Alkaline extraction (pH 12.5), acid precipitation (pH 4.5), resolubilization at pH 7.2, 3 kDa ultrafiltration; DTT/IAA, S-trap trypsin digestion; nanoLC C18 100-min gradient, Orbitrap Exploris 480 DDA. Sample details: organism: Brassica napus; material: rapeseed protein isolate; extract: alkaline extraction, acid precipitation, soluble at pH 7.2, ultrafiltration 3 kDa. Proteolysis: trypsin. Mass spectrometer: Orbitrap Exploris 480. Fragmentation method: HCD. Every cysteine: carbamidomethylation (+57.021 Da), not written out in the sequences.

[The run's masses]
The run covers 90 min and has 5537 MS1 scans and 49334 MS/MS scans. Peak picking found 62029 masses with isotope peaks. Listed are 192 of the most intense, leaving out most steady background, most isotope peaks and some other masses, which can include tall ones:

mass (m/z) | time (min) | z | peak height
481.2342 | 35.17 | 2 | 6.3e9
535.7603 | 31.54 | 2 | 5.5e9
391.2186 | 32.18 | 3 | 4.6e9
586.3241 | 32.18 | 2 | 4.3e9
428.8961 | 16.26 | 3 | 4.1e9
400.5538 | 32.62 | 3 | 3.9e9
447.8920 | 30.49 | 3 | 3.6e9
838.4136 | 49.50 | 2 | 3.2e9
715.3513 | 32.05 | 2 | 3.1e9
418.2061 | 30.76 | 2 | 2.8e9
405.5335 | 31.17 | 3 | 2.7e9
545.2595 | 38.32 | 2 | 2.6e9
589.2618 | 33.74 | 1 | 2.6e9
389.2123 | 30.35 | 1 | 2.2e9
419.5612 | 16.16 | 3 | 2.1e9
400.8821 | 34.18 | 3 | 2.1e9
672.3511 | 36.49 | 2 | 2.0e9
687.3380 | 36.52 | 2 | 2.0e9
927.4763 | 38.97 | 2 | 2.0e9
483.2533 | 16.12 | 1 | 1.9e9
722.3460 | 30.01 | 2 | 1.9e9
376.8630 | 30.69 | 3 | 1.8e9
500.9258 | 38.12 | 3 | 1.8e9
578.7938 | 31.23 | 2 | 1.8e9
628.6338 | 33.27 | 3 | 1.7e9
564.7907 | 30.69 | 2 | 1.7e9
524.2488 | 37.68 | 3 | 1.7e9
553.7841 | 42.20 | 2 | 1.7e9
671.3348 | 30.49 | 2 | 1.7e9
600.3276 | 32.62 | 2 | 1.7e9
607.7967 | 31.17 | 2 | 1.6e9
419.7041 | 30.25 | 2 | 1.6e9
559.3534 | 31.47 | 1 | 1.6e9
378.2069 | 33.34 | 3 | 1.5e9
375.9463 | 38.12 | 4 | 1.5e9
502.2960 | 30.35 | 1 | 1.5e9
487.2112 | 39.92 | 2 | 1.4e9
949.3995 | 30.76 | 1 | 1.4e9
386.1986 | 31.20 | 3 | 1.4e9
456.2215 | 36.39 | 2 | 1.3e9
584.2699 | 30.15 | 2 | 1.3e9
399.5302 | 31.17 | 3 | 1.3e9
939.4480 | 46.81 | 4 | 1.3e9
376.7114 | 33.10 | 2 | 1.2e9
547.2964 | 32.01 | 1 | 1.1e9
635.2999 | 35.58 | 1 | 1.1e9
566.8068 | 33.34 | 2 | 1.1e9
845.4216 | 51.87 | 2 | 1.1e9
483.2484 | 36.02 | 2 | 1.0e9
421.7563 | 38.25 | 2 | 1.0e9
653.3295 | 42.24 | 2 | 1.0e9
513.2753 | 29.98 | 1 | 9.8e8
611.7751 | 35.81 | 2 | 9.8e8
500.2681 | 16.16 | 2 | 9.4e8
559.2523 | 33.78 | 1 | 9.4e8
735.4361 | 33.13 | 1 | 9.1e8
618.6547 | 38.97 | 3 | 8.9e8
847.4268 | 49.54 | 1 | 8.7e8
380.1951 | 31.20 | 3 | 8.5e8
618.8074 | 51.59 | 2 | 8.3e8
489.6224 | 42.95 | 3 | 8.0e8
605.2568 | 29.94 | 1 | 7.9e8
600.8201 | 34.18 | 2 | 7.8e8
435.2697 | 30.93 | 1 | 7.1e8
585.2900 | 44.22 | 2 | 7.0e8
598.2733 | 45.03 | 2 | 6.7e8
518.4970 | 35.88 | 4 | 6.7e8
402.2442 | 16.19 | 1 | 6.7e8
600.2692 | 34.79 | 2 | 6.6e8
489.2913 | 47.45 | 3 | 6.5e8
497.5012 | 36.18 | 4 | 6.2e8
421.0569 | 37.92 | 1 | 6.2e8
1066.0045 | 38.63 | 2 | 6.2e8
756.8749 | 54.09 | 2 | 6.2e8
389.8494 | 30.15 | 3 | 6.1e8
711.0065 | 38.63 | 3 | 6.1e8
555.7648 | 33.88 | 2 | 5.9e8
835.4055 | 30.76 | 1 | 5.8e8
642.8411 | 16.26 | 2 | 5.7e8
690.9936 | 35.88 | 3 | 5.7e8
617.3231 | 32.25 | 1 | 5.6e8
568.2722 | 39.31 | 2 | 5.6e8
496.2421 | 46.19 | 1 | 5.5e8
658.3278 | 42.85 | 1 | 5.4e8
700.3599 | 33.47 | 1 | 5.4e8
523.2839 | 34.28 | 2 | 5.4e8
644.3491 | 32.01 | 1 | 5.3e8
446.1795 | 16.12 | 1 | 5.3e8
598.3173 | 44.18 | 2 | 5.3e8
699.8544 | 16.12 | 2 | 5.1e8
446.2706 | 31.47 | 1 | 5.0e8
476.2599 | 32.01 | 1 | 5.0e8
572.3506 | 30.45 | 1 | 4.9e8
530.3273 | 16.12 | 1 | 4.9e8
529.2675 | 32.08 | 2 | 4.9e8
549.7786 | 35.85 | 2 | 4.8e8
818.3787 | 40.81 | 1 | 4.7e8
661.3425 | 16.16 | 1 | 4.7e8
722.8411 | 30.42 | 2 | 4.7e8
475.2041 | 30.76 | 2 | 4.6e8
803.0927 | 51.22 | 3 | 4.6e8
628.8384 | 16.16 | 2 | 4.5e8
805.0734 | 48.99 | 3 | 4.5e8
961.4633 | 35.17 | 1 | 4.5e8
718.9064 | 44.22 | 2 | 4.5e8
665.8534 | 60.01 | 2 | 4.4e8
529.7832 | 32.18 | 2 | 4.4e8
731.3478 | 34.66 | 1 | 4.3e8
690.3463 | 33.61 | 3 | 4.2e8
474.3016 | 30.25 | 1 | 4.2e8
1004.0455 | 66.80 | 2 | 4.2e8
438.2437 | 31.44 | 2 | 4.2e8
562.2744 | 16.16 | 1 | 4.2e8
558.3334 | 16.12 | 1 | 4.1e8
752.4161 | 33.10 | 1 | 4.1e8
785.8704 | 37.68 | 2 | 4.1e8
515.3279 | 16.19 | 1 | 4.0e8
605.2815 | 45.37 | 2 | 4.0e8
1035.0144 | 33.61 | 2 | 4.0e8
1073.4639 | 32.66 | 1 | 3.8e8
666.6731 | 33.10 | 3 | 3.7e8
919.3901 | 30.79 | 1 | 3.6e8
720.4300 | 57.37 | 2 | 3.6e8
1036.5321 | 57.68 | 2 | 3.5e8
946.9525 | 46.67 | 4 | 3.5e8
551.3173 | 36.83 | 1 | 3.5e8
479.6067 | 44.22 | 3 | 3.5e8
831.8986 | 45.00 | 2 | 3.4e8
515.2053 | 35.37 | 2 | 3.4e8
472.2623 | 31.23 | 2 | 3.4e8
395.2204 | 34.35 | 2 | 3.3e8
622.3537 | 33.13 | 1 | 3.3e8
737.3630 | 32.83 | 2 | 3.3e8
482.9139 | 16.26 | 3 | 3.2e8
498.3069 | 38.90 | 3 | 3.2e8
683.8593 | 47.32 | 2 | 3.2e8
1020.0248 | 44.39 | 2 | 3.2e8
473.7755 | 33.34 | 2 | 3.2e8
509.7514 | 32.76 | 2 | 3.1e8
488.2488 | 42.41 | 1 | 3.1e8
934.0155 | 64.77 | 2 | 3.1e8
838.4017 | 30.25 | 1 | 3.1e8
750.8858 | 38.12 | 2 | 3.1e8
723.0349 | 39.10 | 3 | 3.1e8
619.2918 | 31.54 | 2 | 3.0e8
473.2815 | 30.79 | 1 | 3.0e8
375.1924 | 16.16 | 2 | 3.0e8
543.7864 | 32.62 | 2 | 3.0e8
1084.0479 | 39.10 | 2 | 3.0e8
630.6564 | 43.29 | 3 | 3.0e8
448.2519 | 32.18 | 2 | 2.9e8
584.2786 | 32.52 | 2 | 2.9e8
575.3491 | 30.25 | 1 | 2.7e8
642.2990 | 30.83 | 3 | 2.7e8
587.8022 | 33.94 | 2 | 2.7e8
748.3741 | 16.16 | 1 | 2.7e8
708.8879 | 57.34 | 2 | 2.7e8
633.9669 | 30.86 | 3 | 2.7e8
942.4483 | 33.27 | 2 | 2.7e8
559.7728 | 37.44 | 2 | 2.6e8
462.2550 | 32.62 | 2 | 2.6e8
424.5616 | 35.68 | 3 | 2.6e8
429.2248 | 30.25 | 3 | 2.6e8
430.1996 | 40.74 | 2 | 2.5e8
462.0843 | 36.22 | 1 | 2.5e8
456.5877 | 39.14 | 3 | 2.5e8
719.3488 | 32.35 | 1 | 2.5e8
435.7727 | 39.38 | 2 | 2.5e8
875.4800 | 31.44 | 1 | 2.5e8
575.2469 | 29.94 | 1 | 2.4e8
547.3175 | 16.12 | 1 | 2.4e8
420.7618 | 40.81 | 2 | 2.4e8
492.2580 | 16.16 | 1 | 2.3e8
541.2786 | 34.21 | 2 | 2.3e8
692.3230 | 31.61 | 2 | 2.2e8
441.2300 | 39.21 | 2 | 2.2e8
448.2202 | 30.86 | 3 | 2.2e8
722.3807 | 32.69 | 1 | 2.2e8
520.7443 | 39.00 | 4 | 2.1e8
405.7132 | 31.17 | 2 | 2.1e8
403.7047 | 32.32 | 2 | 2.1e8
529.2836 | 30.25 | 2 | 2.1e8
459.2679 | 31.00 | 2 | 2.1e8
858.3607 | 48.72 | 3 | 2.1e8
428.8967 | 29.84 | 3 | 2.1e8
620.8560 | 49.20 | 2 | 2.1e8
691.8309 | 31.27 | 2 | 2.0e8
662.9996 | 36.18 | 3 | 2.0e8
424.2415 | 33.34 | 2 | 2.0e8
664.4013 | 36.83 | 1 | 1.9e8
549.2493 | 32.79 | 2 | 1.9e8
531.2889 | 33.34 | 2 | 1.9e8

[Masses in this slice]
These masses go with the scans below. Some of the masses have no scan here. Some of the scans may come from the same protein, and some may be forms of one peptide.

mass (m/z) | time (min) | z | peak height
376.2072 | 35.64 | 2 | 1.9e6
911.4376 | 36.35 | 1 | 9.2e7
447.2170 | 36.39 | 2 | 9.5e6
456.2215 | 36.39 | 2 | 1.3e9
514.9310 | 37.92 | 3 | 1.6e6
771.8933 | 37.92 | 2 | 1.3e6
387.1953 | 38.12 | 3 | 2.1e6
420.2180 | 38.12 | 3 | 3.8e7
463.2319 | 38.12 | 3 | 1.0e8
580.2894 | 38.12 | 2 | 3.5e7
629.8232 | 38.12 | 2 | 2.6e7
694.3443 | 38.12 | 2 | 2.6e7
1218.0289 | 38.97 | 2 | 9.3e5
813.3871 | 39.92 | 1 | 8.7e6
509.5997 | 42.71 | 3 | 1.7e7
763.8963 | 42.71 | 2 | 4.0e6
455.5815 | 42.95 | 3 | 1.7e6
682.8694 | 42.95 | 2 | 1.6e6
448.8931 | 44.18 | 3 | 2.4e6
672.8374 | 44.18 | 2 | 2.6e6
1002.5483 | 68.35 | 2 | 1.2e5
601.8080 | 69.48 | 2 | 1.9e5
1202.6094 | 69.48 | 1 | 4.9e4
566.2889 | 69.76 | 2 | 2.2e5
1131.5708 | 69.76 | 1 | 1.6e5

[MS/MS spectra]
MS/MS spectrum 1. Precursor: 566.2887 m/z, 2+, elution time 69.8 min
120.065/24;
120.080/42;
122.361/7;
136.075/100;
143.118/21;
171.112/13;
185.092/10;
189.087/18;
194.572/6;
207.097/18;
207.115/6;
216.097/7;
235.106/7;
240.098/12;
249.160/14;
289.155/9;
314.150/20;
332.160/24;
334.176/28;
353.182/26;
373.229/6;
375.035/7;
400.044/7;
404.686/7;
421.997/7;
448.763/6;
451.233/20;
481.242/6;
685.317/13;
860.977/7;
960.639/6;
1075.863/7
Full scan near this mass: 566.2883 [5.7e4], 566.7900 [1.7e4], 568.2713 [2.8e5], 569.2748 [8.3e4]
Interpreted peaks: 120.065 y1, 207.097 y2, 685.317 y6, 171.112 b2, 334.176 b3, 189.087 y2-H2O, 143.118 a2, 185.092 internal PS, 235.106 internal SF, 314.150 internal PSF-H2O, 332.160 internal PSF, 120.080 imm. F, 136.075 imm. Y
Match: GLYLPSFFST (confidence 0.99)
From: Cruciferin (CRUA, P11090) (or a close relative)

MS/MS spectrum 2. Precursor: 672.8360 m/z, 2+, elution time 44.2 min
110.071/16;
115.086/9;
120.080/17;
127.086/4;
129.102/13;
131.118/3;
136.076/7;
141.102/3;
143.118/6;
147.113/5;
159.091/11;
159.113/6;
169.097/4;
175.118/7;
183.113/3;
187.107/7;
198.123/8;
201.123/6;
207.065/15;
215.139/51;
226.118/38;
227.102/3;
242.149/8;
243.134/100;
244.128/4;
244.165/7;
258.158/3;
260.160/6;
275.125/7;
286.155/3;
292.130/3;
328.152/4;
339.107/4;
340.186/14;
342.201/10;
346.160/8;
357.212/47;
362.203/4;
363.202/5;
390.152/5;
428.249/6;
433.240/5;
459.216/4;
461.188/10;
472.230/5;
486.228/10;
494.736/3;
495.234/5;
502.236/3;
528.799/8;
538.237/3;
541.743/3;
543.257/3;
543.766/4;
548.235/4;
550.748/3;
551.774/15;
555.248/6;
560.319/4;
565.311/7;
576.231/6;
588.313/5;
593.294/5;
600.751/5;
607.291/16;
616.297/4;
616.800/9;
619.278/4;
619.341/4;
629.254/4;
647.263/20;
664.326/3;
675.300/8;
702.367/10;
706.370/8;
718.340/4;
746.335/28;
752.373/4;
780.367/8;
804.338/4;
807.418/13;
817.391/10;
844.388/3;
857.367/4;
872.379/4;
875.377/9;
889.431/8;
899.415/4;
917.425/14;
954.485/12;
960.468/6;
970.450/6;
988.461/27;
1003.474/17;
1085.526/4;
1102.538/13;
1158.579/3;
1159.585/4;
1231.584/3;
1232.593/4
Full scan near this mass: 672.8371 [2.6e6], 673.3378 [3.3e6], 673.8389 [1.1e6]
Interpreted peaks: 260.160 y2, 357.212 y3, 428.249 y4, 565.311 y5, 702.367 y6, 817.391 y7, 1003.474 y8, 502.236 y8^2, 1102.538 y9, 551.774 y9^2, 1231.584 y10, 616.297 y10^2, 243.134 b2, 342.201 b3, 780.367 b6, 917.425 b7, 459.216 b7^2, 988.461 b8, 494.736 b8^2, 543.257 b9^2, 607.291 b10^2, 242.149 y2-H2O, 340.186 y3-NH3, 899.415 b7-H2O, 970.450 b8-H2O, 215.139 a2, 752.373 a6, 889.431 a7, 960.468 a8, 664.326 precursor-NH3^2, 141.102 internal AP-CO, 169.097 internal AP, 198.123 internal PQ-CO, 226.118 internal PQ, 258.158 internal VW-CO, 275.125 internal HH, 286.155 internal VW, 346.160 internal HHA, 390.152 internal DHH, 461.188 internal DHHA, 538.237 internal VWDH, 576.231 internal WDHH, 110.071 imm. H, 159.091 imm. W, 1232.593 y10 isotope
Match: IEVWDHHAPQL (confidence 0.99)
From: Cruciferin (CRUA, P11090) (or a close relative)

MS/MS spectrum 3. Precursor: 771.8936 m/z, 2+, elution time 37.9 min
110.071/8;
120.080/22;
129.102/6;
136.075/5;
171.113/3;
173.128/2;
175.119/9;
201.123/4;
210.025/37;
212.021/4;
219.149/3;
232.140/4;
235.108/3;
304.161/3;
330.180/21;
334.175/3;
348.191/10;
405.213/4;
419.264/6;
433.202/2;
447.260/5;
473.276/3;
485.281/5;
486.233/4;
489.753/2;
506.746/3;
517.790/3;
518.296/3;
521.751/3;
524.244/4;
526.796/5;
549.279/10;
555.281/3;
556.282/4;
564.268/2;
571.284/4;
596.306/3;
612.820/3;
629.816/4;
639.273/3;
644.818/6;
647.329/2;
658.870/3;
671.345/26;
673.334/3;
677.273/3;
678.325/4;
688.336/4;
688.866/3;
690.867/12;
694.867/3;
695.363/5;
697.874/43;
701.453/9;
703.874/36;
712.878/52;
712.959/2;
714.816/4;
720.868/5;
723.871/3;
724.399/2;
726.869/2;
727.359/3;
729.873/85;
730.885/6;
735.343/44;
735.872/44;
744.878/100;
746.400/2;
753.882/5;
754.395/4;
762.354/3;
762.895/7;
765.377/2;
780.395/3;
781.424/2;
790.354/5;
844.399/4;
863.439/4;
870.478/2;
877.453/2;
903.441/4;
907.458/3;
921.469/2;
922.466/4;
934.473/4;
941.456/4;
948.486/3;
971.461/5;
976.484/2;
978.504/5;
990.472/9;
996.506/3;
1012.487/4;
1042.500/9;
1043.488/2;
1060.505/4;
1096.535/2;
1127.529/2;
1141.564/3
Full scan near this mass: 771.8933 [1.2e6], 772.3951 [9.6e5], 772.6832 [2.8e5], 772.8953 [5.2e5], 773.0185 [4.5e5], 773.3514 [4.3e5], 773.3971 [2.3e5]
Interpreted peaks: 175.119 y1, 232.140 y2, 549.279 y5, 678.325 y6, 735.343 y7, 1096.535 y9, 201.123 b2, 348.191 b3, 447.260 b4, 518.296 b5, 485.281 y5-CH4SO, 671.345 y7-CH4SO, 330.180 b3-H2O, 173.128 a2, 419.264 a4, 762.895 precursor-H2O^2, 120.080 imm. F
Match: LSFVAK(+162.05)GEGLM(+15.99)GR (confidence 0.90)
From: Cruciferin (CRUA, P11090) (or a close relative)

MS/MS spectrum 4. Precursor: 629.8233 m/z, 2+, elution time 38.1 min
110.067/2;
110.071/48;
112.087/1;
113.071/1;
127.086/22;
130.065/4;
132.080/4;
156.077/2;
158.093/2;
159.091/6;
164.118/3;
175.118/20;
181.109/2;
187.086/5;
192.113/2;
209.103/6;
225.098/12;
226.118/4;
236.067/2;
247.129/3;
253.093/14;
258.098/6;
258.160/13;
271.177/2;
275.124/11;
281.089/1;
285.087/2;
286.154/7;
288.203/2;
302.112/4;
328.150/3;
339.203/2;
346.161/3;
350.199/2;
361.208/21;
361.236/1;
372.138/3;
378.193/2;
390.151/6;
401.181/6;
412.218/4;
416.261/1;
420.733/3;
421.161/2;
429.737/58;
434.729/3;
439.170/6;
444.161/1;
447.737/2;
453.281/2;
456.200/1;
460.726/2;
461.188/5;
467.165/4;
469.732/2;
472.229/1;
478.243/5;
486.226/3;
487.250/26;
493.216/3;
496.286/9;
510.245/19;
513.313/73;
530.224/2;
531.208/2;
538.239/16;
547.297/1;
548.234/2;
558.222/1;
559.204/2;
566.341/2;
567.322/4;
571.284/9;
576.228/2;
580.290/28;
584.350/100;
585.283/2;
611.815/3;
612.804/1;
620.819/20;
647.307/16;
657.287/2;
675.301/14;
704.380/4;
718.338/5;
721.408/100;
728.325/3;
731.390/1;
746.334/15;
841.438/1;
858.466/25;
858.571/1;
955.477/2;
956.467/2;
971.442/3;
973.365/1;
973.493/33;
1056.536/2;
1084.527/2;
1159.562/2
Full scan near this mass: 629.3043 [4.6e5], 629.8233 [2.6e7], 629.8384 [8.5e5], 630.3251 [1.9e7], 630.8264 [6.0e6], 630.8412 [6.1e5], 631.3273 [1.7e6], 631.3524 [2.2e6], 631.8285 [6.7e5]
Interpreted peaks: 175.118 y1, 288.203 y2, 416.261 y3, 513.313 y4, 584.350 y5, 721.408 y6, 361.208 y6^2, 858.466 y7, 429.737 y7^2, 973.493 y8, 487.250 y8^2, 1159.562 y9, 580.290 y9^2, 286.154 b2, 401.181 b3, 538.239 b4, 675.301 b5, 746.334 b6, 971.442 b8, 486.226 b8^2, 1084.527 b9, 158.093 y1-NH3, 271.177 y2-NH3, 496.286 y4-NH3, 567.322 y5-NH3, 704.380 y6-NH3, 841.438 y7-NH3, 955.477 y8-H2O, 956.467 y8-NH3, 478.243 y8-H2O^2, 571.284 y9-H2O^2, 657.287 b5-H2O, 728.325 b6-H2O, 258.160 a2, 510.245 a4, 647.307 a5, 718.338 a6, 1056.536 a9, 620.819 precursor-H2O^2, 181.109 internal HA-CO, 209.103 internal HA, 225.098 internal DH-CO, 226.118 internal PQ, 247.129 internal HH-CO, 253.093 internal DH, 275.124 internal HH, 302.112 internal WD, 339.203 internal PQL, 346.161 internal HHA, 390.151 internal DHH, 439.170 internal WDH, 461.188 internal DHHA, 576.228 internal WDHH, 110.071 imm. H, 112.087 imm. R-NH3, 159.091 imm. W
Match: VWDHHAPQLR (confidence 0.99)
From: Cruciferin (CRUA, P11090) (or a close relative)

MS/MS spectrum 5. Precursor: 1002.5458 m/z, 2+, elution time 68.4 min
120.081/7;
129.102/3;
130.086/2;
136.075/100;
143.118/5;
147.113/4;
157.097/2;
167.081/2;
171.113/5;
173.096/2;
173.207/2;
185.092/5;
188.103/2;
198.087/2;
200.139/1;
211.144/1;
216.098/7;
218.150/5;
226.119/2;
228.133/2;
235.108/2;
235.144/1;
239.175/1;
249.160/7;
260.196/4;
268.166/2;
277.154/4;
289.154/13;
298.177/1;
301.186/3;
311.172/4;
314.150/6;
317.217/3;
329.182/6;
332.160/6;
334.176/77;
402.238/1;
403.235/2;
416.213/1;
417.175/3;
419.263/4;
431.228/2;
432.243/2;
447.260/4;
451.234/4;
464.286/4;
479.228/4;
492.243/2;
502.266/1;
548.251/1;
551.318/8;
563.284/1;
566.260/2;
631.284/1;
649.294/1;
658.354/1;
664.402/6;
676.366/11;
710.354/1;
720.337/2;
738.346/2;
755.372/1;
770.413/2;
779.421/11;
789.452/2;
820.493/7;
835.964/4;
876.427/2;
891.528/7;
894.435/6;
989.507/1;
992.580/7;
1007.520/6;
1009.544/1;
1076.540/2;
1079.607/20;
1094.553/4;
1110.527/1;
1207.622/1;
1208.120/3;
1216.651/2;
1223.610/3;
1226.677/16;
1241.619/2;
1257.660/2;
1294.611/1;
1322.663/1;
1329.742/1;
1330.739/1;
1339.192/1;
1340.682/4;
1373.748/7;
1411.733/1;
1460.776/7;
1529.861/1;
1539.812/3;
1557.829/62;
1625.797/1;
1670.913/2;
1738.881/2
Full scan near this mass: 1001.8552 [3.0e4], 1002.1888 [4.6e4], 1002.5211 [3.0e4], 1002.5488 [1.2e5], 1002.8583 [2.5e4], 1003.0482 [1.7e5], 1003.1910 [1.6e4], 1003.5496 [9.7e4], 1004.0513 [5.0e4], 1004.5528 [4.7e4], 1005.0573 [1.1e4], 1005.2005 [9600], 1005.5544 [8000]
Compared with scan 1, this peptide measures about 872.51 Da heavier. Shared peaks include that scan's b2 and b3. Moved by the same mass: that scan's y1 to 992.580 (y9 here), y2 to 1079.607 (y10 here), y6 to 1557.829 (y14 here).
Interpreted peaks: 147.113 y1, 218.150 y2, 317.217 y3, 464.286 y4, 551.318 y5, 664.402 y6, 820.493 y7, 891.528 y8, 992.580 y9, 1079.607 y10, 1226.677 y11, 1373.748 y12, 1460.776 y13, 1557.829 y14, 779.421 y14^2, 1670.913 y15, 835.964 y15^2, 171.113 b2, 334.176 b3, 447.260 b4, 1340.682 b12, 129.102 y1-H2O, 130.086 y1-NH3, 200.139 y2-H2O, 1539.812 y14-H2O, 770.413 y14-H2O^2, 1322.663 b12-H2O, 143.118 a2, 419.263 a4, 157.097 internal PS-CO, 167.081 internal PS-H2O, 185.092 internal PS, 211.144 internal LP, 235.108 internal SF, 249.160 internal LY-CO, 277.154 internal LY, 298.177 internal LPS, 314.150 internal PSF-H2O, 332.160 internal PSF, 479.228 internal PSFF, 566.260 internal PSFFS, 120.081 imm. F, 136.075 imm. Y
Match: GLYLPSFFSTARLSFVAK (confidence 0.99)
From: Cruciferin (CRUA, P11090)

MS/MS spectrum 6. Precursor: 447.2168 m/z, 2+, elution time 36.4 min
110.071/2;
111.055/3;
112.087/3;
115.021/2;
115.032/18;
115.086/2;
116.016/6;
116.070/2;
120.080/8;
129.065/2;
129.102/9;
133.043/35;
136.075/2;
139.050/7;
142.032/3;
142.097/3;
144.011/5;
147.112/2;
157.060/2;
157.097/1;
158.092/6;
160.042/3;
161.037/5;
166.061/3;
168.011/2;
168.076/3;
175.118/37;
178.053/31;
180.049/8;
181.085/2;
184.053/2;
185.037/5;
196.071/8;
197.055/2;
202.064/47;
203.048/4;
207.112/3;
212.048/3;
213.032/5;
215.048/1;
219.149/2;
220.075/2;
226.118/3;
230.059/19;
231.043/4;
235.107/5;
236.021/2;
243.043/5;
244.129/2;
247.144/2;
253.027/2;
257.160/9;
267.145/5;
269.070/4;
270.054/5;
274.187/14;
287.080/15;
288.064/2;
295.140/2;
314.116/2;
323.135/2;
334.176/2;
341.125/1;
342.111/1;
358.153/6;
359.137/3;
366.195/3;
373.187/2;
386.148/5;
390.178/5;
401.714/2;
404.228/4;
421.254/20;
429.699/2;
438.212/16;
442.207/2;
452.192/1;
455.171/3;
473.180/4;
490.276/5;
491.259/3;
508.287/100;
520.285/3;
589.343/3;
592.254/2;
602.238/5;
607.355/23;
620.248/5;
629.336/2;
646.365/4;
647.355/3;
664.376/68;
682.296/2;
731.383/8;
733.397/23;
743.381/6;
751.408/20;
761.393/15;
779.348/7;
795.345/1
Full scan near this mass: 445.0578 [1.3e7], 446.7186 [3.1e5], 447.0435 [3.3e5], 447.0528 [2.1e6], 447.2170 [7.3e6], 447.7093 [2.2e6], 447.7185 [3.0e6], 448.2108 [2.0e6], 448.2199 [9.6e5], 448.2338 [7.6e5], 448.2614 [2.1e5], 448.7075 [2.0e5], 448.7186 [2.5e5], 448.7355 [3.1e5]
Interpreted peaks: 175.118 y1, 274.187 y2, 421.254 y3, 508.287 y4, 607.355 y5, 664.376 y6, 733.397 y7, 230.059 b2, 287.080 b3, 386.148 b4, 473.180 b5, 620.248 b6, 158.092 y1-NH3, 257.160 y2-NH3, 404.228 y3-NH3, 490.276 y4-H2O, 491.259 y4-NH3, 589.343 y5-H2O, 646.365 y6-H2O, 647.355 y6-NH3, 212.048 b2-H2O, 269.070 b3-H2O, 455.171 b5-H2O, 602.238 b6-H2O, 133.043 a1, 202.064 a2, 358.153 a4, 592.254 a6, 438.212 precursor-H2O^2, 129.102 internal GV-CO, 157.097 internal GV, 207.112 internal SF-CO, 219.149 internal FV-CO, 226.118 internal S(-18.01)GV, 235.107 internal SF, 244.129 internal GVS, 247.144 internal FV, 334.176 internal VSF, 112.087 imm. R-NH3, 120.080 imm. F
Match: CS(-18.01)GVSFVR (confidence 0.90)
From: Cruciferin (CRUA, P11090) (or a close relative)

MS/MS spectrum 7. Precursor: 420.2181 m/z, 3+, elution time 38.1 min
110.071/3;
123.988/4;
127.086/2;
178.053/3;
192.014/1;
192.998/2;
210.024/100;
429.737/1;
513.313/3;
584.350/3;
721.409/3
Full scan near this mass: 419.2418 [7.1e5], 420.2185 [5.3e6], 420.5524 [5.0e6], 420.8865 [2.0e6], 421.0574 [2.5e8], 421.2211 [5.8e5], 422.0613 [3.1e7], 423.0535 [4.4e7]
The same neutral mass as scan 4, in a different charge state and at about the same time. Recurring here: that scan's y4, y5, y6 and y7^2.
Interpreted peaks: 513.313 y4, 584.350 y5, 721.409 y6, 429.737 y7^2, 110.071 imm. H
Match: VWDHHAPQLR (confidence 0.90)
From: Cruciferin (CRUA, P11090) (or a close relative)

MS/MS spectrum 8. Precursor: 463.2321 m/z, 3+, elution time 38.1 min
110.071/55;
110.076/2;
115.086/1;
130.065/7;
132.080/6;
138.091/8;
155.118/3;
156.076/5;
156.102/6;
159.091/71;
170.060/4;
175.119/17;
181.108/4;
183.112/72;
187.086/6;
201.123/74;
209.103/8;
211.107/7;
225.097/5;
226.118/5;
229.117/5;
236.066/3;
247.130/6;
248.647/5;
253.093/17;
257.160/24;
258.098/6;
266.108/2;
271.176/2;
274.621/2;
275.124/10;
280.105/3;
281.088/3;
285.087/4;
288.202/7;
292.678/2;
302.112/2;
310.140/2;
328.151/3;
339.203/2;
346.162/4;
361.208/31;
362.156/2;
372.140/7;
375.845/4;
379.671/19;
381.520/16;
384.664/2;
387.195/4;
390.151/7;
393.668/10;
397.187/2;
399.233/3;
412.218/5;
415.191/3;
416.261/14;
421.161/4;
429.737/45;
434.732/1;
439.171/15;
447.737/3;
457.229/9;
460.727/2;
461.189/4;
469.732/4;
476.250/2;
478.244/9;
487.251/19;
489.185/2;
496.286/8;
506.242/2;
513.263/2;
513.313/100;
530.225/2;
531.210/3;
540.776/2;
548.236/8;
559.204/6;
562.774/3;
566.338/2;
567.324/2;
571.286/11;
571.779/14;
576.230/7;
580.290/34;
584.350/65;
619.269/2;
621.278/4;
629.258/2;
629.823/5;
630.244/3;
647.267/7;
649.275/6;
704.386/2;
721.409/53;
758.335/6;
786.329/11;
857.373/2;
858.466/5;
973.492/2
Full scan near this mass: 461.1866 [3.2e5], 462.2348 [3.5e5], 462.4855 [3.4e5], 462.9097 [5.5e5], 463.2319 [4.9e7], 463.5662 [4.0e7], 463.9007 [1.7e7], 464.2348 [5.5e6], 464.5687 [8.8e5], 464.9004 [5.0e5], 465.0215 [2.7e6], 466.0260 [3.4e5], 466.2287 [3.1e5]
Relative to scan 7, this peptide measures about 129.04 Da heavier. The two peak together, so the shorter may have broken off the longer in the ion source. Shared peaks include scan 7's y4, y5, y6 and y7^2.
Interpreted peaks: 175.119 y1, 288.202 y2, 416.261 y3, 513.313 y4, 257.160 y4^2, 584.350 y5, 292.678 y5^2, 721.409 y6, 361.208 y6^2, 858.466 y7, 429.737 y7^2, 973.492 y8, 487.251 y8^2, 580.290 y9^2, 387.195 y9^3, 629.823 y10^2, 229.117 b2, 530.225 b4, 271.176 y2-NH3, 399.233 y3-NH3, 496.286 y4-NH3, 248.647 y4-NH3^2, 567.324 y5-NH3, 704.386 y6-NH3, 478.244 y8-H2O^2, 571.286 y9-H2O^2, 571.779 y9-NH3^2, 211.107 b2-H2O, 397.187 b3-H2O, 649.275 b5-H2O, 786.329 b6-H2O, 393.668 b6-H2O^2, 857.373 b7-H2O, 201.123 a2, 457.229 precursor-H2O^3, 181.108 internal HA-CO, 209.103 internal HA, 225.097 internal DH-CO, 226.118 internal PQ, 247.130 internal HH-CO, 253.093 internal DH, 275.124 internal HH, 302.112 internal WD, 339.203 internal PQL, 346.162 internal HHA, 390.151 internal DHH, 439.171 internal WDH, 461.189 internal DHHA, 576.230 internal WDHH, 110.071 imm. H, 159.091 imm. W
Match: EVWDHHAPQLR (confidence 0.99)
From: Cruciferin (CRUA, P11090) (or a close relative)

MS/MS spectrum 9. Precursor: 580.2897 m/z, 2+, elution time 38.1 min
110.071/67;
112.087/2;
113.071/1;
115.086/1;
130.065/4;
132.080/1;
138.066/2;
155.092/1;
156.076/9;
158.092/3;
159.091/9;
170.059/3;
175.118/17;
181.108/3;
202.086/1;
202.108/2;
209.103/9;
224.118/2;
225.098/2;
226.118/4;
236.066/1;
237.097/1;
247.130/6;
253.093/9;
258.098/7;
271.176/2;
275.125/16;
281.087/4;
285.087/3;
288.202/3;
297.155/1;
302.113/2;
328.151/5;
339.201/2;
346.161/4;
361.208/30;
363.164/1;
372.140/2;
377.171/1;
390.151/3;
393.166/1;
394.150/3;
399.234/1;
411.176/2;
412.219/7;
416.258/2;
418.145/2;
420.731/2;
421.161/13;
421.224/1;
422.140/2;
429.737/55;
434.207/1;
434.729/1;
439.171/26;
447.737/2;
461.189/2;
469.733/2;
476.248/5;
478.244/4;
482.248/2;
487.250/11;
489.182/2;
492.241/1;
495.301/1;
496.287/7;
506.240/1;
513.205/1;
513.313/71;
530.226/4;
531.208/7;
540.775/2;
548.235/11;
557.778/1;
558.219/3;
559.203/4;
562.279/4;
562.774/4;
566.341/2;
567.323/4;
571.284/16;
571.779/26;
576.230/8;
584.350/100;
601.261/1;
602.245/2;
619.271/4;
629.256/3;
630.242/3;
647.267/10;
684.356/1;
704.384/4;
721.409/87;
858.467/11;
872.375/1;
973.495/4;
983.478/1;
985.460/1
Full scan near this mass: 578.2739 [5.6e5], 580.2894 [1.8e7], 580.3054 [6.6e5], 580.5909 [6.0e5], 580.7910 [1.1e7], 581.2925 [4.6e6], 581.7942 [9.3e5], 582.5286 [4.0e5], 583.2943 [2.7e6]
Compared with scan 4, this peptide measures about 99.07 Da lighter. The two peak together, so the shorter may have broken off the longer in the ion source. Shared peaks include scan 4's y4, y5, y6, y6^2, y7, y7^2, y8 and y8^2. Shifted by that mass: that scan's b3 to 302.113 (b2 here), b4 to 439.171 (b3 here), b5 to 576.230 (b4 here), b6 to 647.267 (b5 here), b8 to 872.375 (b7 here).
Interpreted peaks: 175.118 y1, 288.202 y2, 416.258 y3, 513.313 y4, 584.350 y5, 721.409 y6, 361.208 y6^2, 858.467 y7, 429.737 y7^2, 973.495 y8, 487.250 y8^2, 302.113 b2, 439.171 b3, 576.230 b4, 647.267 b5, 872.375 b7, 985.460 b8, 158.092 y1-NH3, 271.176 y2-NH3, 399.234 y3-NH3, 495.301 y4-H2O, 496.287 y4-NH3, 567.323 y5-NH3, 704.384 y6-NH3, 421.224 y7-NH3^2, 478.244 y8-H2O^2, 421.161 b3-H2O, 558.219 b4-H2O, 629.256 b5-H2O, 411.176 a3, 548.235 a4, 619.271 a5, 571.284 precursor-H2O^2, 571.779 precursor-NH3^2, 181.108 internal HA-CO, 209.103 internal HA, 225.098 internal DH-CO, 226.118 internal PQ, 247.130 internal HH-CO, 253.093 internal DH, 275.125 internal HH, 297.155 internal APQ, 339.201 internal PQL, 346.161 internal HHA, 390.151 internal DHH, 461.189 internal DHHA, 110.071 imm. H, 112.087 imm. R-NH3, 159.091 imm. W
Match: WDHHAPQLR (confidence 0.99)
From: Cruciferin (CRUA, P11090) (or a close relative)

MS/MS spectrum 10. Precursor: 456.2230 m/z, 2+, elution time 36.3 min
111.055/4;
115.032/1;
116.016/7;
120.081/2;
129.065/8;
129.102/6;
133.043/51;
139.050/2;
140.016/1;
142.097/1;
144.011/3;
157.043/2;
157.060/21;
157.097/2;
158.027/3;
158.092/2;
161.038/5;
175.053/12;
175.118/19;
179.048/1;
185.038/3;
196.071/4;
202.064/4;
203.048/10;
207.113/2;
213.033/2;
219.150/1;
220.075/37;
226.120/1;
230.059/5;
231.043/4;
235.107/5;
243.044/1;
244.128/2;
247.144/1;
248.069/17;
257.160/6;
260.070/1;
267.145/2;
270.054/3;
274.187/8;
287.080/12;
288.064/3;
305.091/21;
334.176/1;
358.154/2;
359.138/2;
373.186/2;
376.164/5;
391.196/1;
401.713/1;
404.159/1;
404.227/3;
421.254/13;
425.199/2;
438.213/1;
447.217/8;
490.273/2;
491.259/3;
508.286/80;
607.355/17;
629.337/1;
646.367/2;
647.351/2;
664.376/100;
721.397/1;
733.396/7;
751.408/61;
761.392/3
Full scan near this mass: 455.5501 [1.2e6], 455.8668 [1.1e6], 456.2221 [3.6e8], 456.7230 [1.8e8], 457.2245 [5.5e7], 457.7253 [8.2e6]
Compared with scan 6, this peptide measures about 18.01 Da heavier. Recurring here: that scan's y1, y2, y3, y4, y5 and y6. Shifted by that mass: scan 6's b2 to 248.069, b3 to 305.091, b4 to 404.159, y7 to 751.408.
Interpreted peaks: 175.118 y1, 274.187 y2, 421.254 y3, 508.286 y4, 607.355 y5, 664.376 y6, 751.408 y7, 248.069 b2, 305.091 b3, 404.159 b4, 158.092 y1-NH3, 257.160 y2-NH3, 404.227 y3-NH3, 490.273 y4-H2O, 491.259 y4-NH3, 646.367 y6-H2O, 647.351 y6-NH3, 733.396 y7-H2O, 230.059 b2-H2O, 287.080 b3-H2O, 133.043 a1, 220.075 a2, 376.164 a4, 447.217 precursor-H2O^2, 129.102 internal GV-CO, 157.097 internal GV, 207.113 internal SF-CO, 219.150 internal FV-CO, 226.120 internal SGV-H2O, 235.107 internal SF, 244.128 internal SGV, 247.144 internal FV, 334.176 internal VSF, 391.196 internal GVSF, 120.081 imm. F
Match: CSGVSFVR (confidence 0.99)
From: Cruciferin (CRUA, P11090) (or a close relative)

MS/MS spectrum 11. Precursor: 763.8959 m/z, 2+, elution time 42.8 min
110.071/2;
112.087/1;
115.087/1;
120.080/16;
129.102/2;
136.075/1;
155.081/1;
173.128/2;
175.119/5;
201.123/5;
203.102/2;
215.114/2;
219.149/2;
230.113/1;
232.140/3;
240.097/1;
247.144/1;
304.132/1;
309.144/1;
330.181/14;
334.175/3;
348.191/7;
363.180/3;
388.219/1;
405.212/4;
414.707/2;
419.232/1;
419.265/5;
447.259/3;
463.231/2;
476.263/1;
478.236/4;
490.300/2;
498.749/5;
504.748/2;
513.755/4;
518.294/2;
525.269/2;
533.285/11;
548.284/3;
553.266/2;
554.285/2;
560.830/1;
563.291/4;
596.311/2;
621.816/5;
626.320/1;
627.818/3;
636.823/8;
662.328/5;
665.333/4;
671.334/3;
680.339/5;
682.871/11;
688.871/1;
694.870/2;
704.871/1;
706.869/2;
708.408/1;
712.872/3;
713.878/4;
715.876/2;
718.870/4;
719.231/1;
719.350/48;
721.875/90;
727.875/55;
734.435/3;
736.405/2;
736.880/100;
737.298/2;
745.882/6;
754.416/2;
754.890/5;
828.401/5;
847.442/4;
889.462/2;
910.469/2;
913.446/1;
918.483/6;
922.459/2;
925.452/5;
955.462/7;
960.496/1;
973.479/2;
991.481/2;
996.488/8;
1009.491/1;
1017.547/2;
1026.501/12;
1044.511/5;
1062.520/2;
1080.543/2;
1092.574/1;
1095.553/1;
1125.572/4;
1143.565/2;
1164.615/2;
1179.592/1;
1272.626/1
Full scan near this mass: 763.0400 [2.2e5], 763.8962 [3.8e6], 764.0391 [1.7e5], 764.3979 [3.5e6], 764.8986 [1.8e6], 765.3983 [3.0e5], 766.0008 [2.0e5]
Against scan 3, this peptide measures about 16.00 Da lighter. Recurring here: scan 3's b2, b3, b4, b5, y1 and y2. Moved by the same mass: scan 3's y5 to 533.285, y6 to 662.328, y7 to 719.350, y9 to 1080.543.
Interpreted peaks: 175.119 y1, 232.140 y2, 363.180 y3, 476.263 y4, 533.285 y5, 662.328 y6, 719.350 y7, 1009.491 y8, 1080.543 y9, 1179.592 y10, 201.123 b2, 348.191 b3, 447.259 b4, 518.294 b5, 1164.615 b10, 215.114 y2-NH3, 991.481 y8-H2O, 1062.520 y9-H2O, 330.181 b3-H2O, 173.128 a2, 419.265 a4, 490.300 a5, 754.890 precursor-H2O^2, 334.175 internal SFV, 405.212 internal SFVA, 112.087 imm. R-NH3, 120.080 imm. F
Match: LSFVAK(+162.05)GEGLMGR (confidence 0.90)
From: Cruciferin (CRUA, P11090) (or a close relative)

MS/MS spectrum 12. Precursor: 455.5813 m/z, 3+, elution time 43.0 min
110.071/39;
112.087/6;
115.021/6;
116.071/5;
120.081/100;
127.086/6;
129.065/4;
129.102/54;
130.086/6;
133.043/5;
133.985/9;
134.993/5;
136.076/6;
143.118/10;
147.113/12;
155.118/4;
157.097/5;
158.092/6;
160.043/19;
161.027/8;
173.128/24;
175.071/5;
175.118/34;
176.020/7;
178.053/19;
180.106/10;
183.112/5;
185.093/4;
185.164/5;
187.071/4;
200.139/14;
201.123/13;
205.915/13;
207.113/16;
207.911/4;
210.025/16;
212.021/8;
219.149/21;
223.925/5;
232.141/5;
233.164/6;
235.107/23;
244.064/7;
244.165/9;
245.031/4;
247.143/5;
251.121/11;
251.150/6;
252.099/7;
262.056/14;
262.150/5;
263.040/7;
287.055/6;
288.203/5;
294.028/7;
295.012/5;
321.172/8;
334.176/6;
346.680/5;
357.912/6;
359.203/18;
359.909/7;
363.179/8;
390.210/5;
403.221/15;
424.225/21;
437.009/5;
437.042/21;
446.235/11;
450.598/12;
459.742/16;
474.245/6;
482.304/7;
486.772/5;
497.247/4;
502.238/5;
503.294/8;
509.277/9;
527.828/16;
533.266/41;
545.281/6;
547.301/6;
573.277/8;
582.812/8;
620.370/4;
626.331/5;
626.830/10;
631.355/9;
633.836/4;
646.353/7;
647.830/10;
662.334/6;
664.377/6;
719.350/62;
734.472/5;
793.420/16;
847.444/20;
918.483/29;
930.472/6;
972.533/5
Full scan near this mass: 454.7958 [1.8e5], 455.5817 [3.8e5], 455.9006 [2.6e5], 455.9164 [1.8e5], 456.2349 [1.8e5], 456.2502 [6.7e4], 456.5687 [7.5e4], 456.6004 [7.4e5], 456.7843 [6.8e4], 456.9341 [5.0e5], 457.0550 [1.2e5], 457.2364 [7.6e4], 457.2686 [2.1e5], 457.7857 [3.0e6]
Against scan 11, this peptide measures about 162.06 Da lighter. The peaks in common include scan 11's b2, y1, y2, y3, y6 and y7. Shifted by that mass: that scan's y8 to 847.444, y9 to 918.483.
Interpreted peaks: 175.118 y1, 232.141 y2, 363.179 y3, 662.334 y6, 719.350 y7, 847.444 y8, 424.225 y8^2, 918.483 y9, 459.742 y9^2, 509.277 y10^2, 582.812 y11^2, 626.331 y12^2, 201.123 b2, 158.092 y1-NH3, 183.112 b2-H2O, 173.128 a2, 334.176 internal SFV, 112.087 imm. R-NH3, 120.081 imm. F
Match: LSFVAKGEGLMGR (confidence 0.99)
From: Cruciferin (CRUA, P11090) (or a close relative)

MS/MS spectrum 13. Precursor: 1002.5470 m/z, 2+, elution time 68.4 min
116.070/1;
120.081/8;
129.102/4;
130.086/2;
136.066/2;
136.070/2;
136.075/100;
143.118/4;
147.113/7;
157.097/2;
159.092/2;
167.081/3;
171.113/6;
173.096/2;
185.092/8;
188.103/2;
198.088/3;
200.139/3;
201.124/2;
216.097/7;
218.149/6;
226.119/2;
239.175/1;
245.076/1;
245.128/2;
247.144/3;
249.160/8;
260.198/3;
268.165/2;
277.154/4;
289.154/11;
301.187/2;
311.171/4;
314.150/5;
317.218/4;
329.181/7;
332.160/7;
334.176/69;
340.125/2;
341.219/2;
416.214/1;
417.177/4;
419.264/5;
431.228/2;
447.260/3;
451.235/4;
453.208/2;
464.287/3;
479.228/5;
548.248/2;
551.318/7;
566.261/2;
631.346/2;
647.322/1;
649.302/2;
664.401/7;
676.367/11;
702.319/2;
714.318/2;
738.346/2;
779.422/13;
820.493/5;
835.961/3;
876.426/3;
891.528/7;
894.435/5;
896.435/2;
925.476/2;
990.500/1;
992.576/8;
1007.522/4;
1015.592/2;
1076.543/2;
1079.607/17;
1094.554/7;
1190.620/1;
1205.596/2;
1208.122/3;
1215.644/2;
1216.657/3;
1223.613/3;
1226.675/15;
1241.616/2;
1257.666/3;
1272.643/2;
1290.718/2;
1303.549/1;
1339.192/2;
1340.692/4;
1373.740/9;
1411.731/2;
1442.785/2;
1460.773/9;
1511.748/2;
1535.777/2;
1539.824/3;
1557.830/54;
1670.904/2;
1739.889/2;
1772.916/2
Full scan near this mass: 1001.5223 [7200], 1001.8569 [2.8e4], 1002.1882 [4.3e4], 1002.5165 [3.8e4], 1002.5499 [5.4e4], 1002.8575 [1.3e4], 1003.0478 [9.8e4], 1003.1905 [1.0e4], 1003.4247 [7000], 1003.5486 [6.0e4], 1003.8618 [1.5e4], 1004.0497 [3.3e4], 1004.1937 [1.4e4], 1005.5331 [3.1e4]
The same precursor as scan 5 and at about the same time. The peaks in common include that scan's y10, y11, y12, y13, y14, y14^2, y15 and y15^2.
Interpreted peaks: 147.113 y1, 218.149 y2, 317.218 y3, 464.287 y4, 551.318 y5, 664.401 y6, 820.493 y7, 891.528 y8, 992.576 y9, 1079.607 y10, 1226.675 y11, 1373.740 y12, 1460.773 y13, 1557.830 y14, 779.422 y14^2, 1670.904 y15, 835.961 y15^2, 171.113 b2, 334.176 b3, 447.260 b4, 631.346 b6, 925.476 b8, 1340.692 b12, 129.102 y1-H2O, 130.086 y1-NH3, 200.139 y2-H2O, 201.124 y2-NH3, 1442.785 y13-H2O, 1539.824 y14-H2O, 143.118 a2, 419.264 a4, 157.097 internal PS-CO, 167.081 internal PS-H2O, 185.092 internal PS, 247.144 internal FV, 249.160 internal LY-CO, 277.154 internal LY, 314.150 internal PSF-H2O, 332.160 internal PSF, 479.228 internal PSFF, 566.261 internal PSFFS, 120.081 imm. F, 136.075 imm. Y
Match: GLYLPSFFSTARLSFVAK (confidence 0.99)
From: Cruciferin (CRUA, P11090)

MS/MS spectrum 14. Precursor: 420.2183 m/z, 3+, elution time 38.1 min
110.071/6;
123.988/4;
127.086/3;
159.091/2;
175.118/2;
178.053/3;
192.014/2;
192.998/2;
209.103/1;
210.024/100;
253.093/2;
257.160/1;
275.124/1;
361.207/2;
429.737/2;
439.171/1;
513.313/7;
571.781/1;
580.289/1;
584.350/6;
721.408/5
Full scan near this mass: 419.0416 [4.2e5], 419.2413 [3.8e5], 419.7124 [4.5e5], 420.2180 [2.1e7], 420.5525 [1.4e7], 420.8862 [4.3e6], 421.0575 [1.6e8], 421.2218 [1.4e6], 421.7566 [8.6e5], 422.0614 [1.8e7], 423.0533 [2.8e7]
The same precursor as scan 7 and at about the same time. Recurring here: that scan's y4, y5, y6 and y7^2.
Interpreted peaks: 175.118 y1, 513.313 y4, 257.160 y4^2, 584.350 y5, 721.408 y6, 361.207 y6^2, 429.737 y7^2, 580.289 y9^2, 571.781 y9-NH3^2, 439.171 internal WDH, 110.071 imm. H, 159.091 imm. W
Match: VWDHHAPQLR (confidence 0.99)
From: Cruciferin (CRUA, P11090) (or a close relative)

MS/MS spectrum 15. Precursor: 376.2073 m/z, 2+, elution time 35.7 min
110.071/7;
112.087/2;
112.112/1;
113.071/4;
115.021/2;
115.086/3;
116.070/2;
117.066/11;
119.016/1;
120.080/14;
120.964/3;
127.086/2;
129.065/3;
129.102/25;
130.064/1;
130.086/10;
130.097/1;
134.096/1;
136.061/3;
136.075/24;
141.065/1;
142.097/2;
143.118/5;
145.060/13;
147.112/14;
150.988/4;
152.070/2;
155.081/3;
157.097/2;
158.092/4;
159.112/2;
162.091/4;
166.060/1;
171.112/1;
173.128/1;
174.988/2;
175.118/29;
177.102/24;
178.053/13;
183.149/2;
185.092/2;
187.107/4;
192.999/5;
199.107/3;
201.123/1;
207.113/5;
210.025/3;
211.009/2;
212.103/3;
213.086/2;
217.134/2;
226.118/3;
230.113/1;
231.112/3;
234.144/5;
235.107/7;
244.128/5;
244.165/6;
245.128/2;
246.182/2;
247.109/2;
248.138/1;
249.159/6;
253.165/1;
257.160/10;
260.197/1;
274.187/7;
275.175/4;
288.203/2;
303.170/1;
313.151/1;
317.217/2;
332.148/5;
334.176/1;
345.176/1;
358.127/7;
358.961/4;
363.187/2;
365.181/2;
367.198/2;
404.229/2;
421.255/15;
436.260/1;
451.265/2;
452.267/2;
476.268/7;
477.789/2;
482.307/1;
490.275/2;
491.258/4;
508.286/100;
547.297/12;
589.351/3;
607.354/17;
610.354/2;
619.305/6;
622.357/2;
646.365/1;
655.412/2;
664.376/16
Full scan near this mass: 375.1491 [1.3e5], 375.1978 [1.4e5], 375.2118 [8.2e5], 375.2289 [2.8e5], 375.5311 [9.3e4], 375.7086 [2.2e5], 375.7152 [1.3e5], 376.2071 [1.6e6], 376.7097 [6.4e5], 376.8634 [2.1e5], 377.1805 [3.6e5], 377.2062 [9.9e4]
Relative to scan 10, the neutral mass is about 160.03 Da lighter. Shared peaks include scan 10's y1, y2, y3, y4, y5 and y6. Shifted by that mass: that scan's b3 to 145.060 (b2 here), b4 to 244.128 (b3 here).
Interpreted peaks: 175.118 y1, 274.187 y2, 421.255 y3, 508.286 y4, 607.354 y5, 664.376 y6, 145.060 b2, 244.128 b3, 158.092 y1-NH3, 257.160 y2-NH3, 404.229 y3-NH3, 490.275 y4-H2O, 491.258 y4-NH3, 646.365 y6-H2O, 226.118 b3-H2O, 313.151 b4-H2O, 117.066 a2, 367.198 precursor-H2O^2, 129.102 internal GV-CO, 157.097 internal GV, 159.112 internal VS-CO, 187.107 internal VS, 207.113 internal SF-CO, 235.107 internal SF, 334.176 internal VSF, 112.087 imm. R-NH3, 120.080 imm. F
Match: SGVSFVR (confidence 0.99)
From: Cruciferin (CRUA, P11090) (or a close relative)

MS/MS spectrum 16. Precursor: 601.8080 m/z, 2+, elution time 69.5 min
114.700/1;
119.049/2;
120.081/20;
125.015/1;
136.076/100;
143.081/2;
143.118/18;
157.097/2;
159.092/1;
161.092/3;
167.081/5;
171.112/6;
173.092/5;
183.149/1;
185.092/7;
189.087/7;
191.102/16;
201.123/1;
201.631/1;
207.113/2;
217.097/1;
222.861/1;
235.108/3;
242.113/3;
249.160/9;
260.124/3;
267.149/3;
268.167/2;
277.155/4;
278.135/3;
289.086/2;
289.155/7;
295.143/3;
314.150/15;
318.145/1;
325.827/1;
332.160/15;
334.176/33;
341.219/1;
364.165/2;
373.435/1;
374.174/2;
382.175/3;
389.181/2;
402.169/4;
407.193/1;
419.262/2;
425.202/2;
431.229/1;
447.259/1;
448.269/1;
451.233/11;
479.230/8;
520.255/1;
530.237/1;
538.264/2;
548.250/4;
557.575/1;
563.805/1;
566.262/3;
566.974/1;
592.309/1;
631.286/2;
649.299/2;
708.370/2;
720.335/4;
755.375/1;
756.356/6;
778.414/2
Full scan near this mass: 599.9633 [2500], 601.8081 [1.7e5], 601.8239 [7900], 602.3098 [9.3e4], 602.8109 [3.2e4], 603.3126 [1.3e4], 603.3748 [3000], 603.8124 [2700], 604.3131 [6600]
Relative to scan 1, the neutral mass is about 71.04 Da heavier. Recurring here: that scan's b2 and b3. Shifted by that mass: that scan's y1 to 191.102 (y2 here), y2 to 278.135 (y3 here), y6 to 756.356 (y7 here).
Interpreted peaks: 191.102 y2, 278.135 y3, 425.202 y4, 756.356 y7, 171.112 b2, 334.176 b3, 447.259 b4, 778.414 b7, 173.092 y2-H2O, 260.124 y3-H2O, 407.193 y4-H2O, 143.118 a2, 419.262 a4, 157.097 internal PS-CO, 161.092 internal ST-CO, 167.081 internal PS-H2O, 185.092 internal PS, 189.087 internal ST, 207.113 internal SF-CO, 217.097 internal SF-H2O, 235.108 internal SF, 249.160 internal LY-CO, 267.149 internal FF-CO, 277.155 internal LY, 295.143 internal FF, 314.150 internal PSF-H2O, 332.160 internal PSF, 364.165 internal SFF-H2O, 382.175 internal SFF, 479.230 internal PSFF, 566.262 internal PSFFS, 120.081 imm. F, 136.076 imm. Y
Match: GLYLPSFFSTA (confidence 0.99)
From: Cruciferin (CRUA, P11090) (or a close relative)

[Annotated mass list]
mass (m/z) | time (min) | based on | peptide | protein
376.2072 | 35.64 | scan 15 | SGVSFVR | CRUA (or a close relative)
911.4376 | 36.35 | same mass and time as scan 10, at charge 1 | CSGVSFVR | CRUA (or a close relative)
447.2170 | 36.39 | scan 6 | CS(-18.01)GVSFVR | CRUA (or a close relative)
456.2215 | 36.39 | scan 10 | CSGVSFVR | CRUA (or a close relative)
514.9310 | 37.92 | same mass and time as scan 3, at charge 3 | LSFVAK(+162.05)GEGLM(+15.99)GR | CRUA (or a close relative)
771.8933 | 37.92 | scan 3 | LSFVAK(+162.05)GEGLM(+15.99)GR | CRUA (or a close relative)
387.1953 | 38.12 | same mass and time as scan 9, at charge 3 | WDHHAPQLR | CRUA (or a close relative)
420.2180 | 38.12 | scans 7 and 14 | VWDHHAPQLR | CRUA (or a close relative)
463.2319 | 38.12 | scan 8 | EVWDHHAPQLR | CRUA (or a close relative)
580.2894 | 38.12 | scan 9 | WDHHAPQLR | CRUA (or a close relative)
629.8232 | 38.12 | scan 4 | VWDHHAPQLR | CRUA (or a close relative)
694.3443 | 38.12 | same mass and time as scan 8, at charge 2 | EVWDHHAPQLR | CRUA (or a close relative)
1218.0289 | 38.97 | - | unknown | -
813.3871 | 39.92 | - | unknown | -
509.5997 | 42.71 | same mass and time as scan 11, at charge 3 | LSFVAK(+162.05)GEGLMGR | CRUA (or a close relative)
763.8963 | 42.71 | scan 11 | LSFVAK(+162.05)GEGLMGR | CRUA (or a close relative)
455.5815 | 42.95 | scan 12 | LSFVAKGEGLMGR | CRUA (or a close relative)
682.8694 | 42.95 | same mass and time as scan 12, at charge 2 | LSFVAKGEGLMGR | CRUA (or a close relative)
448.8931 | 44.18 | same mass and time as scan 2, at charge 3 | IEVWDHHAPQL | CRUA (or a close relative)
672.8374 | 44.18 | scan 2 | IEVWDHHAPQL | CRUA (or a close relative)
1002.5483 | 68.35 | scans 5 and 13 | GLYLPSFFSTARLSFVAK | CRUA
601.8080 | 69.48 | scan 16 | GLYLPSFFSTA | CRUA (or a close relative)
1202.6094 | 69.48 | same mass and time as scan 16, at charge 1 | GLYLPSFFSTA | CRUA (or a close relative)
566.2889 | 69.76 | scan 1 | GLYLPSFFST | CRUA (or a close relative)
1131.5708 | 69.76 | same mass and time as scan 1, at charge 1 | GLYLPSFFST | CRUA (or a close relative)

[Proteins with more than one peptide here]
- Scans 1, 2, 3, 4, 5, 6, 7, 8, 9, 10, 11, 12, 13, 14, 15 and 16: 10 peptides of Cruciferin (CRUA, P11090). These scans cover residues 51-70 and 77-101 of its 488 residues. 9 of the peptides could also come from a close relative.